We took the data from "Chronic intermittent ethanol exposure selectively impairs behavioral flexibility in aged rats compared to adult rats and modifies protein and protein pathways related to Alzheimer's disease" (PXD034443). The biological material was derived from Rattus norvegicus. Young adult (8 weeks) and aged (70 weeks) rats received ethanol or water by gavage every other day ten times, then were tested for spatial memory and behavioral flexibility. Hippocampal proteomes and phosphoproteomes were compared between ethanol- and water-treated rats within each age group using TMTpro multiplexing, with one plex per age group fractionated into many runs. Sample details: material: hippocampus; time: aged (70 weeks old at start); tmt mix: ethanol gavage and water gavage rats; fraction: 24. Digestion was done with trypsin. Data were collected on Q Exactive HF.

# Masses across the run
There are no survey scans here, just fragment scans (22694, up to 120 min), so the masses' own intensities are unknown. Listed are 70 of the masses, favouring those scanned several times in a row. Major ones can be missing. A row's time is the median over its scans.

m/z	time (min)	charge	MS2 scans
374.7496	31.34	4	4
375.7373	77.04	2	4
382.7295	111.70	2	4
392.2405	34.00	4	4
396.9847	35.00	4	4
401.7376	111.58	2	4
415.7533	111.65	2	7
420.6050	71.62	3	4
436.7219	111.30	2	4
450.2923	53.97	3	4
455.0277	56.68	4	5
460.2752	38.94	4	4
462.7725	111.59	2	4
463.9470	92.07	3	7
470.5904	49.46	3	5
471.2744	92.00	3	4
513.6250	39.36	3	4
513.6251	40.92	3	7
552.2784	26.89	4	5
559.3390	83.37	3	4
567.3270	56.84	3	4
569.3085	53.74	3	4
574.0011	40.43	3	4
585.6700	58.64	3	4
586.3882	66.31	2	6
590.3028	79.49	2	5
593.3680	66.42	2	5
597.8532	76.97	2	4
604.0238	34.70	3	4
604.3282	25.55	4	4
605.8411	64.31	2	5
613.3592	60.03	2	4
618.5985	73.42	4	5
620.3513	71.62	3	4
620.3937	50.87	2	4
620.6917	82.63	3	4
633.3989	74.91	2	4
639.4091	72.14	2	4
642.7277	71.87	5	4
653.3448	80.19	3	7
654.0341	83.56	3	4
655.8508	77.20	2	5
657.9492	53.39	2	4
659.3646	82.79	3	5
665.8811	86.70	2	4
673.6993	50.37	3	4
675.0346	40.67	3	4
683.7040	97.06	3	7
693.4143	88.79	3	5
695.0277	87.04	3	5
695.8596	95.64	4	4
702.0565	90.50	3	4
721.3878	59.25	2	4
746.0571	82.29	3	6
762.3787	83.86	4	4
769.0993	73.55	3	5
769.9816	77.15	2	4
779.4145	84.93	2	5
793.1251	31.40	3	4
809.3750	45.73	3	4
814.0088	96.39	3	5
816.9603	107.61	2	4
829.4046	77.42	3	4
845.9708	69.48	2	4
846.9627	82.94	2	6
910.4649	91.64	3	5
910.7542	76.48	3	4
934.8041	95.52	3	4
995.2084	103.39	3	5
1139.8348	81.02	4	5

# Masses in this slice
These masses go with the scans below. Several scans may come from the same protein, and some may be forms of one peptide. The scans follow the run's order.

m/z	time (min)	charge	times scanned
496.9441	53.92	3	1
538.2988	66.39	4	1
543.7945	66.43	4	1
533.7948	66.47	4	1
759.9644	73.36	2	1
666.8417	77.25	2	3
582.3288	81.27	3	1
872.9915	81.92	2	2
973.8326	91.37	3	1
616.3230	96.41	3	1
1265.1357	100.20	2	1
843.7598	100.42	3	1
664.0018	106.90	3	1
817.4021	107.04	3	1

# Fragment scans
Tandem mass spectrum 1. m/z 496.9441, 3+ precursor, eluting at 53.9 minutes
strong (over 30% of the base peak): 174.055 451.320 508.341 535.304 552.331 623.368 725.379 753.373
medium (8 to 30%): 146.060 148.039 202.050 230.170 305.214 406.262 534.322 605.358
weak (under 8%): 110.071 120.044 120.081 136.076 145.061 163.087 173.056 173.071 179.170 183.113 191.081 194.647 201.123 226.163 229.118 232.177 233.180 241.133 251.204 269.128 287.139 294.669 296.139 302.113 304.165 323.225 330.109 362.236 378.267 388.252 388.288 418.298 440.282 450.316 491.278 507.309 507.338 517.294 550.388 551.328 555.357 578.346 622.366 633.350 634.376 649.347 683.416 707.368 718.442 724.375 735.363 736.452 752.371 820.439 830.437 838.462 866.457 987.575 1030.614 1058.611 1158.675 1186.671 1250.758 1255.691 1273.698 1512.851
First choice: [TMTpro]-TEW[Dioxidation]LDGK[TMTpro]
Match confidence: fairly confident
Protein: Peptidyl-prolyl cis-trans isomerase A (Ppia, P10111)
Assignments: b3 at 753.373, y2 at 508.341, y3 at 623.368, b2 at 535.304, y1 at 451.320, a3 at 725.379, y3-H2O at 605.358, b1 at 406.262, cleaved tag at 305.214, b3-H2O at 735.363, y4-H2O at 718.442, a4 at 838.462, y4 at 736.452, a2 at 507.309, y1++ at 226.163, b2-H2O at 517.294, internal LD at 229.118, b4 at 866.457, internal DG-CO at 145.061, a1 at 378.267, internal DG at 173.056, internal LD-CO at 201.123

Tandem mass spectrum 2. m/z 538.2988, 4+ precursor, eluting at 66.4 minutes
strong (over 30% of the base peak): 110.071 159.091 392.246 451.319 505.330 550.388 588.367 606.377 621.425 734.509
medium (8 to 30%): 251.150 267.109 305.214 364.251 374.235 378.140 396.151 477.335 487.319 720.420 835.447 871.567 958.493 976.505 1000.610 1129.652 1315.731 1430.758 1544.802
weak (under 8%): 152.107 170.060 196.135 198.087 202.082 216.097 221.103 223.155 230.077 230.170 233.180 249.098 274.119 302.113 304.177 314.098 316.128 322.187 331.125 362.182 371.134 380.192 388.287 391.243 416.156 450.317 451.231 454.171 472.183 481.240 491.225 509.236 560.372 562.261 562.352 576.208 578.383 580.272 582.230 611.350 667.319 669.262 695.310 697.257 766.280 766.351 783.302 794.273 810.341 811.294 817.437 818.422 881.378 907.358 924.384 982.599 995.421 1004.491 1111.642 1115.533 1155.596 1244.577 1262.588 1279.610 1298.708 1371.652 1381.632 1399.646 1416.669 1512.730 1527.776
First choice: [TMTpro]-SLTNDWEEHLAVK[TMTpro]
Match confidence: confident
Protein: Heat shock protein HSP 90-alpha (Hsp90aa1, P82995)
Assignments: b1 at 392.246, y1 at 451.319, y3 at 621.425, b2 at 505.330, y2 at 550.388, Imm-H at 110.071, y4 at 734.509, Imm-W at 159.091, b3 at 606.377, b3-H2O at 588.367, b5 at 835.447, y5 at 871.567, internal EEH at 396.151, a2 at 477.335, internal EH at 267.109, cleaved tag at 305.214, y8 at 1315.731, b2-H2O at 487.319, internal EEH-H2O at 378.140, y7 at 1129.652, y9 at 1430.758, internal HL at 251.150, y10 at 1544.802, a1 at 364.251, y6 at 1000.610, b4 at 720.420, internal EHL at 380.192, b9-NH3 at 1399.646, internal EH-H2O at 249.098, b8 at 1279.610, b9 at 1416.669, b8-NH3 at 1262.588, y7-H2O at 1111.642, internal HL-CO at 223.155, internal DW-CO at 274.119, internal EEHL at 509.236, internal WEEH at 582.230, internal ND at 230.077, y10-NH3 at 1527.776, a3 at 578.383, b5-NH3 at 818.422, y8-NH3 at 1298.708, internal DW at 302.113, y6-H2O at 982.599, internal TN at 216.097, internal TN-H2O at 198.087, internal NDW at 416.156, internal TND at 331.125, internal EHL-H2O at 362.182, internal WE at 316.128, internal EHLA at 451.231, internal ND-CO at 202.082, b10-NH3 at 1512.730, internal HLA at 322.187, b5-H2O at 817.437, b6-NH3 at 1004.491

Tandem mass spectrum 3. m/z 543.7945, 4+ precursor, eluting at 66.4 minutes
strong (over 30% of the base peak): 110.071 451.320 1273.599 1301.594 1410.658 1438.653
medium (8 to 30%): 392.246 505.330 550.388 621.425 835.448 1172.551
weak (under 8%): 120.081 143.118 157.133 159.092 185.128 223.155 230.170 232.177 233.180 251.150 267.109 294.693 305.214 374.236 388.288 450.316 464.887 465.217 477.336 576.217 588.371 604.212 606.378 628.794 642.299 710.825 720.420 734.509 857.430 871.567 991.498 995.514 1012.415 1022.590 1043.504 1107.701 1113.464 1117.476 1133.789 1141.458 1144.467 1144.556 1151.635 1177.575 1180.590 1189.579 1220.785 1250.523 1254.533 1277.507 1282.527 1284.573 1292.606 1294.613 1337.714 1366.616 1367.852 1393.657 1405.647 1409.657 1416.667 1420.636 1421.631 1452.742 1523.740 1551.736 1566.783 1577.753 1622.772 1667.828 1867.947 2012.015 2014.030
Compared with scan 2, the neutral mass is about 21.98 Da heavier. Shared peaks include scan 2's b3, b4, b5, y1, y2, y3, y4 and y5. Moved by the same mass: scan 2's b8 to 1301.594, b9 to 1438.653, y7 to 1151.635, y8 to 1337.714, y9 to 1452.742.
First choice: [TMTpro]-SLTNDWEEHLAVK[TMTpro] plus a sodium ion in place of a proton (+21.982 Da), site not determined
Match confidence: fairly confident
Protein: Heat shock protein HSP 90-alpha (Hsp90aa1, P82995)
Assignments: b8 at 1301.594, b9 at 1438.653, Imm-H at 110.071, a9 at 1410.658, y1 at 451.320, a8 at 1273.599, y3 at 621.425, y2 at 550.388, b7 at 1172.551, b1 at 392.246, b5 at 835.448, b2 at 505.330, Imm-W at 159.092, y4 at 734.509, b10 at 1551.736, y10 at 1566.783, y8 at 1337.714, b9-NH3 at 1421.631, a7 at 1144.556, a10 at 1523.740, b11 at 1622.772, cleaved tag at 305.214, y9 at 1452.742, b8-NH3 at 1284.573, b3 at 606.378, y7 at 1151.635, internal LA-CO at 157.133, b3-H2O at 588.371, b9-H2O at 1420.636, internal LA at 185.128, internal WE[Cation:Na]EH at 604.212, internal EH at 267.109, a2 at 477.336, b4 at 720.420, y11 at 1667.828, b9-H2O++ at 710.825, internal HL-CO at 223.155, y5 at 871.567, internal HL at 251.150

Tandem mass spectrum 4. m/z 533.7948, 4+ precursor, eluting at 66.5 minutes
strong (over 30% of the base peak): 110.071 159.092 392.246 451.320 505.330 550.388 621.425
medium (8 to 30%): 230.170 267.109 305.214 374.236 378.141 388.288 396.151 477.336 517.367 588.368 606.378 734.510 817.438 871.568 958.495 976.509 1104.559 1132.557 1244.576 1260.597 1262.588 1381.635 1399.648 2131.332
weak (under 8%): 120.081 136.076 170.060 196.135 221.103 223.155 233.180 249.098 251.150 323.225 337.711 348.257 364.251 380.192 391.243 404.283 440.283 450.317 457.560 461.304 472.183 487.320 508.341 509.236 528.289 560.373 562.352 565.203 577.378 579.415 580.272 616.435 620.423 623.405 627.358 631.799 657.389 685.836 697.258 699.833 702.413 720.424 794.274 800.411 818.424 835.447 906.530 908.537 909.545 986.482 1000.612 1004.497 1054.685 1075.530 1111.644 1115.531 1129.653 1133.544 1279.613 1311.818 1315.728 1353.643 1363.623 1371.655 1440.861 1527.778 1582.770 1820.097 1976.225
Compared with scan 2, this peptide measures about 18.02 Da lighter. The peaks in common include that scan's y1, y2, y3, y4, y5, y6, y7 and y8. Moved by the same mass: scan 2's b5 to 817.438.
First choice: [TMTpro]-SLTND[Dehydrated]WEEHLAVK[TMTpro]
Match confidence: fairly confident
Protein: Heat shock protein HSP 90-alpha (Hsp90aa1, P82995)
Assignments: Imm-H at 110.071, y1 at 451.320, b1 at 392.246, y3 at 621.425, y2 at 550.388, b2 at 505.330, Imm-W at 159.092, y4 at 734.510, cleaved tag at 305.214, b5 at 817.438, internal EEH at 396.151, b3-H2O at 588.368, internal EH at 267.109, a7 at 1104.559, b9-NH3 at 1381.635, internal EEH-H2O at 378.141, b7 at 1132.557, y5 at 871.568, b8-NH3 at 1244.576, a2 at 477.336, b3 at 606.378, internal HL at 251.150, a1 at 364.251, b2-H2O at 487.320, internal EH-H2O at 249.098, b9++ at 699.833, internal EHL at 380.192, internal HL-CO at 223.155, internal EEHL at 509.236, y7 at 1129.653, y7-H2O at 1111.644, b7-NH3 at 1115.531, b5-NH3 at 800.411, y6 at 1000.612, y8 at 1315.728, b6-NH3 at 986.482, b11 at 1582.770, b4 at 720.424, b4-H2O at 702.413

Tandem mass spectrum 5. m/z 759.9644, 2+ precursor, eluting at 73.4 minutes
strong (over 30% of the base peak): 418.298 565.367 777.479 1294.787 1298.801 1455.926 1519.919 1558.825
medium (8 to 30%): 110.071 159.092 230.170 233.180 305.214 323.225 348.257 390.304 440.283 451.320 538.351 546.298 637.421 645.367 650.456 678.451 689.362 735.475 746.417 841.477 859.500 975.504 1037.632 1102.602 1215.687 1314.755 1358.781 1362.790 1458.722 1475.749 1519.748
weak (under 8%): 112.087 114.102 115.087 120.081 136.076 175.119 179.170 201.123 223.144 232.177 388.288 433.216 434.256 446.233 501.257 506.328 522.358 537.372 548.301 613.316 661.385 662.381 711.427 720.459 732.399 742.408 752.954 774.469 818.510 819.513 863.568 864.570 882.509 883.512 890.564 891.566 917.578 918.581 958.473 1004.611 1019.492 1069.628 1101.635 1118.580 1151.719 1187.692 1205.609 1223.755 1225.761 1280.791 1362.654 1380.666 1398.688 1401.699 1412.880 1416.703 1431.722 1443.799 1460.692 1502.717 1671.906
First choice: [TMTpro]-LFIGM[Oxidation]VSK[TMTpro]
Match confidence: confident
Protein: CUGBP Elav-like family member 2 (Celf2, Q792H5)
Assignments: b1 at 418.298, b2 at 565.367, y5-CH4SO at 777.479, y1 at 451.320, b3 at 678.451, cleaved tag at 305.214, y2 at 538.351, y7-CH4SO at 1037.632, a1 at 390.304, b4 at 735.475, y5 at 841.477, y3 at 637.421, a3 at 650.456, y4-CH4SO at 720.459, Imm-F at 120.081, y6-CH4SO at 890.564, y7 at 1101.635, a2 at 537.372, b5-CH4SO at 818.510, b7-CH4SO at 1004.611, b5 at 882.509, b6-CH4SO at 917.578

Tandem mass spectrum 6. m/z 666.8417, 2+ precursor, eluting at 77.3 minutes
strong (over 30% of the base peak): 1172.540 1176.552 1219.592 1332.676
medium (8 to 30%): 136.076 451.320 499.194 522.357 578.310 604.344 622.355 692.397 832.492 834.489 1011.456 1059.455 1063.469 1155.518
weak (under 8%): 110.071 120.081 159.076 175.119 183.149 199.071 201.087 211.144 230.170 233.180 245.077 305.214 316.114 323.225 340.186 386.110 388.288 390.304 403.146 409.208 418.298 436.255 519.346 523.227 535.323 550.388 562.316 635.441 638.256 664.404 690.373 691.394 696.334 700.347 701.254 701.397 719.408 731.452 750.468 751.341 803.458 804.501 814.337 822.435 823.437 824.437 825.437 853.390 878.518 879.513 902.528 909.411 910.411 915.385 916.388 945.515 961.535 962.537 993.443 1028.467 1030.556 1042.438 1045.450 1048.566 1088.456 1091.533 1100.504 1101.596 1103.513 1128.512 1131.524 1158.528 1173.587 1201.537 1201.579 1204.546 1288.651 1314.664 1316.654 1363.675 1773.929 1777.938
First choice: not identified

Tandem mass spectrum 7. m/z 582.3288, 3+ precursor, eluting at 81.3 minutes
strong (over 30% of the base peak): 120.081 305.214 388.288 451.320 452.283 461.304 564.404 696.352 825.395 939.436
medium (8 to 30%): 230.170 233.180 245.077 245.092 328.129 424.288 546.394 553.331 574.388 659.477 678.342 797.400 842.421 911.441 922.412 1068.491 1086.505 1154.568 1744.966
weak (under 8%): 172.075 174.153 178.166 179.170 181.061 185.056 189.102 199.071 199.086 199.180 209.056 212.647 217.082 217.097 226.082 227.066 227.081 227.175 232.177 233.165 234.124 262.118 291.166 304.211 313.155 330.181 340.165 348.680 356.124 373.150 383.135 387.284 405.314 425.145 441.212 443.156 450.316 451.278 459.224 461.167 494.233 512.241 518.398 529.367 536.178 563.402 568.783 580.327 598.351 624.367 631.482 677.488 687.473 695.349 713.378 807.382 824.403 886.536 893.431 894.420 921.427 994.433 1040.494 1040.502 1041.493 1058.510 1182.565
First choice: no reliable match

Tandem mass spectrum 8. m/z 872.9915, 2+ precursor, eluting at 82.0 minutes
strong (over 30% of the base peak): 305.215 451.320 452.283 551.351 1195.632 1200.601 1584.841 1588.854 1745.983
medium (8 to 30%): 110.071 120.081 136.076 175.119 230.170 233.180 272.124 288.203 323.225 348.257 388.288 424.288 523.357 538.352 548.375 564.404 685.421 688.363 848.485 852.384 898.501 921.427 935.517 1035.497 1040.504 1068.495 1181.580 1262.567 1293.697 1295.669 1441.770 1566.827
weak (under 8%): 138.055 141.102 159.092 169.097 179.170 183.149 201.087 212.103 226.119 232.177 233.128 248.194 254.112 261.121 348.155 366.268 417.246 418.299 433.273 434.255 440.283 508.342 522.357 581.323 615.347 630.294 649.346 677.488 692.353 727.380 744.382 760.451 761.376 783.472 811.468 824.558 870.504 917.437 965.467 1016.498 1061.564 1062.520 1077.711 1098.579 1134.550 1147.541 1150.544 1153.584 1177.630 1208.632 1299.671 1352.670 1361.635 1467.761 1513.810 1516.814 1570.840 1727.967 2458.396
First choice: [TMTpro]-FED[Dehydrated]ENFILK[TMTpro]
Match confidence: tentative
Other candidates: [TMTpro]-FEDE[Dehydrated]NFILK[TMTpro] [doubtful]
Protein: Peptidyl-prolyl cis-trans isomerase A (Ppia, P10111)
Assignments, assuming the first: b1 at 452.283, y1 at 451.320, cleaved tag at 305.215, a6 at 1040.504, b7 at 1181.580, Imm-F at 120.081, b6 at 1068.495, a1 at 424.288, y2 at 564.404, b5 at 921.427, y8 at 1293.697, y3 at 677.488, a7 at 1153.584, b2 at 581.323, y4 at 824.558

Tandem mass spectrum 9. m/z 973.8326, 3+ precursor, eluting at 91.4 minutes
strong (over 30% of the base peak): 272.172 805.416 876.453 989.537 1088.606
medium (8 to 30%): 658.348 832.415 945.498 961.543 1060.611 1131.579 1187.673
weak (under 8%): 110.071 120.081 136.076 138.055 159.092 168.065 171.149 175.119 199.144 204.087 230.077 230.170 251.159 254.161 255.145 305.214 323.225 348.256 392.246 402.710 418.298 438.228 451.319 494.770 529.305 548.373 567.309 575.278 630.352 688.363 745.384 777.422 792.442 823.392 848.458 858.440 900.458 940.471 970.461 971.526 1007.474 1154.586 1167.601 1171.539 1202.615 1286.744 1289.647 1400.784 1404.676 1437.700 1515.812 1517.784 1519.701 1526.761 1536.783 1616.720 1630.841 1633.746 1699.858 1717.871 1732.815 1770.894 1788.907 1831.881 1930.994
First choice: [TMTpro]-SHEFALVVVNDDSAWLSGLTSDPR
Match confidence: confident
Protein: BRISC and BRCA1-A complex member 1 (Babam1, Q5XIJ6)
Assignments: b5 at 876.453, y2 at 272.172, b6 at 989.537, b7 at 1088.606, b4 at 805.416, b8 at 1187.673, b3 at 658.348, y8 at 832.415, a6 at 961.543, y9 at 945.498, y10 at 1131.579, a7 at 1060.611, y1 at 175.119, y7 at 745.384, y12 at 1289.647, y15 at 1633.746, b2 at 529.305, a4 at 777.422, b9 at 1286.744, y11 at 1202.615, a5 at 848.458, Imm-F at 120.081, y13 at 1404.676, y16 at 1732.815, Imm-W at 159.092, b14-H2O at 1770.894, y14 at 1519.701, b12 at 1630.841, b13-H2O at 1699.858, y2-NH3 at 255.145, b13 at 1717.871, y5 at 575.278, a3 at 630.352, b11 at 1515.812, cleaved tag at 305.214, y17 at 1831.881, b14 at 1788.907, Imm-H at 110.071, b1 at 392.246, b10 at 1400.784, internal VV-CO at 171.149, b5-H2O at 858.440, internal VV at 199.144, b6-H2O at 971.526, internal ND at 230.077, y15-NH3 at 1616.720, y2-H2O at 254.161, y6 at 688.363

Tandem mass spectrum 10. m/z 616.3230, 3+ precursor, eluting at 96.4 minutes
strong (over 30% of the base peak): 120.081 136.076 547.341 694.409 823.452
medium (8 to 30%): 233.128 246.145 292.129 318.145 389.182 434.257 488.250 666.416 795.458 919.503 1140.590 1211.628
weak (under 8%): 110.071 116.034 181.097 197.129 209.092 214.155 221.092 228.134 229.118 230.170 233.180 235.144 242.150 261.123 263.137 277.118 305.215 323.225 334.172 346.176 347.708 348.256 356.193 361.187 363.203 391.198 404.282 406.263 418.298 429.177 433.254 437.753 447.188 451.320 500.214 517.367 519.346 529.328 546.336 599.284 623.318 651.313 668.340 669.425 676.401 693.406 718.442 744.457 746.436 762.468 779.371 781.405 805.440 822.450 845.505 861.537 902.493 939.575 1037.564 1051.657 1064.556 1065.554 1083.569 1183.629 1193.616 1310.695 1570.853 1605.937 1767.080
First choice: [TMTpro]-ELFEPYGAVYQIN
Match confidence: confident
Protein: CUGBP Elav-like family member 2 (Celf2, Q792H5)
Assignments: b4 at 823.452, b2 at 547.341, b3 at 694.409, Imm-F at 120.081, Imm-Y at 136.076, internal PYG at 318.145, b1 at 434.257, internal PYGA at 389.182, internal YQ at 292.129, internal PYGAV at 488.250, b8 at 1211.628, b7 at 1140.590, internal PY-CO at 233.128, y2 at 246.145, a4 at 795.458, a3 at 666.416, b4-H2O at 805.440, internal PYGAVY at 651.313, internal PY at 261.123, b6 at 1083.569, a2 at 519.346, y2-H2O at 228.134, internal VYQ at 391.198, cleaved tag at 305.215, internal FE at 277.118, y2-NH3 at 229.118, b9 at 1310.695, internal VY-CO at 235.144, a1 at 406.263, b5-H2O at 902.493, internal VY at 263.137, internal QI-CO at 214.155, y3-H2O at 356.193, b8-H2O at 1193.616, y1-NH3 at 116.034, a8 at 1183.629, b3-H2O at 676.401, internal QI at 242.150, b6-H2O at 1065.554, internal YG at 221.092, internal EPYG at 447.188, b2-H2O at 529.328

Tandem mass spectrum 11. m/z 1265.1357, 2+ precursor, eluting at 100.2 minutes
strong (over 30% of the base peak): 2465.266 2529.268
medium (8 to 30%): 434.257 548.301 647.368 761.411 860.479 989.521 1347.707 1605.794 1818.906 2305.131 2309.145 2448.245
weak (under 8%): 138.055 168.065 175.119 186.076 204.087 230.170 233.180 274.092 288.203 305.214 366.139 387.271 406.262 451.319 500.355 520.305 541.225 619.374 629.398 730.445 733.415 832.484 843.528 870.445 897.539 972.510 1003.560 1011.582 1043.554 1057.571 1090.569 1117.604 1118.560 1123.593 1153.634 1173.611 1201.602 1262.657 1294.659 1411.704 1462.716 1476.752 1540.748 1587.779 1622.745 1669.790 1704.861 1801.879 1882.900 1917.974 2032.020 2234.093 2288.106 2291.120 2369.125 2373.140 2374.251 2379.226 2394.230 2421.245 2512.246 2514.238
First choice: [TMTpro]-ENVNVEEM[Oxidation]FNC[Carbamidomethyl]ITELVLR
Match confidence: confident
Protein: Ras-related protein Rab-35 (Rab35, Q5U316)
Assignments: p at 2529.268, b4 at 761.411, b5 at 860.479, b2 at 548.301, b3 at 647.368, y13-CH4SO at 1605.794, b1 at 434.257, b6 at 989.521, y15-CH4SO at 1818.906, y11-CH4SO at 1347.707, y12-CH4SO at 1476.752, b7 at 1118.560, y1 at 175.119, a3 at 619.374, y4 at 500.355, y14-CH4SO at 1704.861, y17-CH4SO at 2032.020, y6 at 730.445, a5 at 832.484, cleaved tag at 305.214, y13 at 1669.790, y8 at 1003.560, b8-CH4SO at 1201.602, y9 at 1117.604, y12 at 1540.748, y5 at 629.398, y7 at 843.528, y15 at 1882.900, a1 at 406.262, y16-CH4SO at 1917.974, a7 at 1090.569, y2 at 288.203, a4 at 733.415, a2 at 520.305, y11 at 1411.704, b10-CH4SO at 1462.716, y3 at 387.271, b11-CH4SO at 1622.745

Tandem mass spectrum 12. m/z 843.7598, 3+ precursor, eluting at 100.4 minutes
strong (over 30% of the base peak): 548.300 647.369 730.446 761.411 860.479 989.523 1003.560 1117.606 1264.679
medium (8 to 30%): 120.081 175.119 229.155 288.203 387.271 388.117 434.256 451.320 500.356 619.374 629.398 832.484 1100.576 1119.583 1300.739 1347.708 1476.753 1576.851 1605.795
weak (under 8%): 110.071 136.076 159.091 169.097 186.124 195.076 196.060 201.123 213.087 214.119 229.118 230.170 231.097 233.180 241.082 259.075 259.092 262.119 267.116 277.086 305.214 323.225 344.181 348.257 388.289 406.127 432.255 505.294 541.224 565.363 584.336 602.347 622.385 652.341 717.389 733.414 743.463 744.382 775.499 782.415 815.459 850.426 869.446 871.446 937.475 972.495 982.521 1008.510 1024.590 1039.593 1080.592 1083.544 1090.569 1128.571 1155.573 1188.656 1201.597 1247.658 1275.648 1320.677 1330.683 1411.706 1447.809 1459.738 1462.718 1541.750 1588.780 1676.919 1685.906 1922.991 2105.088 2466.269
The same neutral mass as scan 11, at another charge and at about the same time. Shared peaks include that scan's y2, y3, y4, y5, y6, y8, y9 and y11.
First choice: [TMTpro]-ENVNVEEM[Oxidation]FNC[Carbamidomethyl]ITELVLR
Match confidence: confident
Protein: Ras-related protein Rab-35 (Rab35, Q5U316)
Assignments: b4 at 761.411, b5 at 860.479, b3 at 647.369, y6 at 730.446, b2 at 548.300, y9 at 1117.606, y8 at 1003.560, b6 at 989.523, y10 at 1264.679, Imm-F at 120.081, y1 at 175.119, y2 at 288.203, y4 at 500.356, y11-CH4SO at 1347.708, y12-CH4SO at 1476.753, b1 at 434.256, y5 at 629.398, a3 at 619.374, y3 at 387.271, internal EEM[Oxidation]-H2O at 388.117, a5 at 832.484, y13-CH4SO at 1605.795, b6-NH3 at 972.495, cleaved tag at 305.214, internal EE at 259.092, a4 at 733.414, internal EM[Oxidation]-H2O at 259.075, internal EM[Oxidation] at 277.086, b4-NH3 at 744.382, internal VE at 229.118, internal NV at 214.119, internal NV-CO at 186.124, internal EEM[Oxidation] at 406.127, b10-CH4SO at 1462.718, internal FN at 262.119, internal VE-CO at 201.123, internal TE-H2O at 213.087, y11 at 1411.706, internal TE at 231.097, internal ITE at 344.181, b8-CH4SO at 1201.597, internal EE-H2O at 241.082

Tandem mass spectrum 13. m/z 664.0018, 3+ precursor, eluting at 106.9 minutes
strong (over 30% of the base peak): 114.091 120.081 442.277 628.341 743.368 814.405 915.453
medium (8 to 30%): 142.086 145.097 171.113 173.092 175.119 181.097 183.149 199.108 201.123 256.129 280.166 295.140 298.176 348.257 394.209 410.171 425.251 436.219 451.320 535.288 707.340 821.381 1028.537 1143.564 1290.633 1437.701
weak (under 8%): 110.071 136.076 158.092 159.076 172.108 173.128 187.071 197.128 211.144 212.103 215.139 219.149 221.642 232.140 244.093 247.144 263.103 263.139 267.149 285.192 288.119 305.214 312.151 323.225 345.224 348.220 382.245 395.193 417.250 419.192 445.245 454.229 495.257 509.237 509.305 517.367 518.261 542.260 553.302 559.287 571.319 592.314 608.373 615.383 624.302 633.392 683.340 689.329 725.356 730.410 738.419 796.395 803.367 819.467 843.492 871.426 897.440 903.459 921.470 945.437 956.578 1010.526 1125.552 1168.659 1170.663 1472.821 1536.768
First choice: [Acetyl]-VNPTVFFDITADGEPLGR
Match confidence: confident
Protein: Peptidyl-prolyl cis-trans isomerase A (Ppia, P10111)
Assignments: y6 at 628.341, y7 at 743.368, y4 at 442.277, y8 at 814.405, y9 at 915.453, Imm-F at 120.081, a1 at 114.091, b4-H2O at 436.219, internal PTVFFD at 707.340, b1 at 142.086, b5-H2O at 535.288, internal PT-H2O at 181.097, y4-NH3 at 425.251, internal PTV-H2O at 280.166, internal TA-CO at 145.097, internal FFD at 410.171, y1 at 175.119, y11 at 1143.564, y12 at 1290.633, y10 at 1028.537, b2 at 256.129, y13 at 1437.701, internal PT at 199.108, internal PTV at 298.176, internal TA at 173.092, internal PL-CO at 183.149, internal LG at 171.113, internal TV at 201.123, y2 at 232.140, y9-H2O at 897.440, y5 at 571.319, y4++ at 221.642, internal AD at 187.071, internal PL at 211.144, internal NP at 212.103, internal FD at 263.103, internal TAD at 288.119, internal PTVF at 445.245, y8-H2O at 796.395, b4 at 454.229, b5 at 553.302, internal IT-H2O at 197.128, y3 at 345.224, b6-NH3 at 683.340, y11-H2O at 1125.552, internal ADG at 244.093, internal TV-CO at 173.128, internal VF-CO at 219.149, y7-H2O at 725.356, internal VF at 247.144, internal VFFD at 509.237, b8-NH3 at 945.437, internal PTVFF at 592.314, y1-NH3 at 158.092, internal AD-CO at 159.076, y10-H2O at 1010.526, y14 at 1536.768, internal TVFF at 495.257, internal IT at 215.139

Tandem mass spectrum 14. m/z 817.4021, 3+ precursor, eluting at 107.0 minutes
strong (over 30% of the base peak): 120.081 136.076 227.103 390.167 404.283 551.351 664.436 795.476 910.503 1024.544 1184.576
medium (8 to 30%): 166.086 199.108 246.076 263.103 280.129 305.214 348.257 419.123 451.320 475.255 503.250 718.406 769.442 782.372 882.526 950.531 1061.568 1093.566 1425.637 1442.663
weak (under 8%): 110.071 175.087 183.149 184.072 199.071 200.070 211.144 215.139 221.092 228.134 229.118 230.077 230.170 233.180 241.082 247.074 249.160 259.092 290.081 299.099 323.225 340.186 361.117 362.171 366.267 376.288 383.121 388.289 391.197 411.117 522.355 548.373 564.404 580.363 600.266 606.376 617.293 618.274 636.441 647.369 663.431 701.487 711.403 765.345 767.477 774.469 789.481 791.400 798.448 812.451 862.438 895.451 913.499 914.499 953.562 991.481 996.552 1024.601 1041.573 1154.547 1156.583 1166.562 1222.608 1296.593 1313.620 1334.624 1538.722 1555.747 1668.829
First choice: [TMTpro]-VFIMDNC[Carbamidomethyl]EELIPEYLNF
Match confidence: confident
Protein: Heat shock protein HSP 90-alpha (Hsp90aa1, P82995)
Assignments: b3 at 664.436, b4 at 795.476, b2 at 551.351, internal PE at 227.103, internal PEY at 390.167, b5 at 910.503, b7 at 1184.576, b6 at 1024.544, Imm-F at 120.081, Imm-Y at 136.076, b1 at 404.283, b9 at 1442.663, y2 at 280.129, y6 at 782.372, internal IPEY at 503.250, internal PE-CO at 199.108, y2-NH3 at 263.103, y1 at 166.086, cleaved tag at 305.214, internal C[Carbamidomethyl]EE at 419.123, b9-NH3 at 1425.637, b10 at 1555.747, a3 at 636.441, internal EE at 259.092, internal C[Carbamidomethyl]E at 290.081, internal PEYLN at 617.293, b8 at 1313.620, internal DN at 230.077, internal LN at 228.134, internal MD at 247.074, internal MDN at 361.117, b8-NH3 at 1296.593, a1 at 376.288, b7-H2O at 1166.562, y6-NH3 at 765.345, internal EE-H2O at 241.082, internal IPE at 340.186, a7 at 1156.583, internal IP at 211.144, a6 at 996.552, b11 at 1668.829, y7 at 895.451, internal YLN at 391.197, b10-NH3 at 1538.722, internal IP-CO at 183.149, a4 at 767.477

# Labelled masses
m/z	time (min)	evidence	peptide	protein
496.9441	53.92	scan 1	[TMTpro]-TEW[Dioxidation]LDGK[TMTpro]	Ppia
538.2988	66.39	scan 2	[TMTpro]-SLTNDWEEHLAVK[TMTpro]	Hsp90aa1
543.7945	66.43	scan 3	[TMTpro]-SLTNDWEEHLAVK[TMTpro] with a sodium ion in place of a proton (+21.982 Da); the site is not settled	Hsp90aa1
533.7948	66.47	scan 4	[TMTpro]-SLTND[Dehydrated]WEEHLAVK[TMTpro]	Hsp90aa1
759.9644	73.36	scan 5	[TMTpro]-LFIGM[Oxidation]VSK[TMTpro]	Celf2
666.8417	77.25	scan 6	not assigned	-
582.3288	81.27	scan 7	not assigned	-
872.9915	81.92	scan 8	[TMTpro]-FED[Dehydrated]ENFILK[TMTpro] (site uncertain)	Ppia
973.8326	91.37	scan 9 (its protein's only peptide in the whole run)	[TMTpro]-SHEFALVVVNDDSAWLSGLTSDPR	Babam1 (rests on one peptide)
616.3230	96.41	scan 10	[TMTpro]-ELFEPYGAVYQIN	Celf2
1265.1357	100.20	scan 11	[TMTpro]-ENVNVEEM[Oxidation]FNC[Carbamidomethyl]ITELVLR	Rab35
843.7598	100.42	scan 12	[TMTpro]-ENVNVEEM[Oxidation]FNC[Carbamidomethyl]ITELVLR	Rab35
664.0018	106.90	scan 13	[Acetyl]-VNPTVFFDITADGEPLGR	Ppia
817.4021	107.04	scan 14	[TMTpro]-VFIMDNC[Carbamidomethyl]EELIPEYLNF	Hsp90aa1

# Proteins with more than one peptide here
- Scans 1, 8 and 13: 3 peptides of Peptidyl-prolyl cis-trans isomerase A (Ppia, P10111). These scans cover residues 2-19, 83-91 and 119-125 of its 164 residues.
- Scans 2, 3, 4 and 14: 2 peptides of Heat shock protein HSP 90-alpha (Hsp90aa1, P82995). These scans cover residues 316-328 and 369-385 of its 733 residues.
- Scans 5 and 10: 2 peptides of CUGBP Elav-like family member 2 (Celf2, Q792H5). These scans cover residues 58-70 and 134-141 of its 508 residues.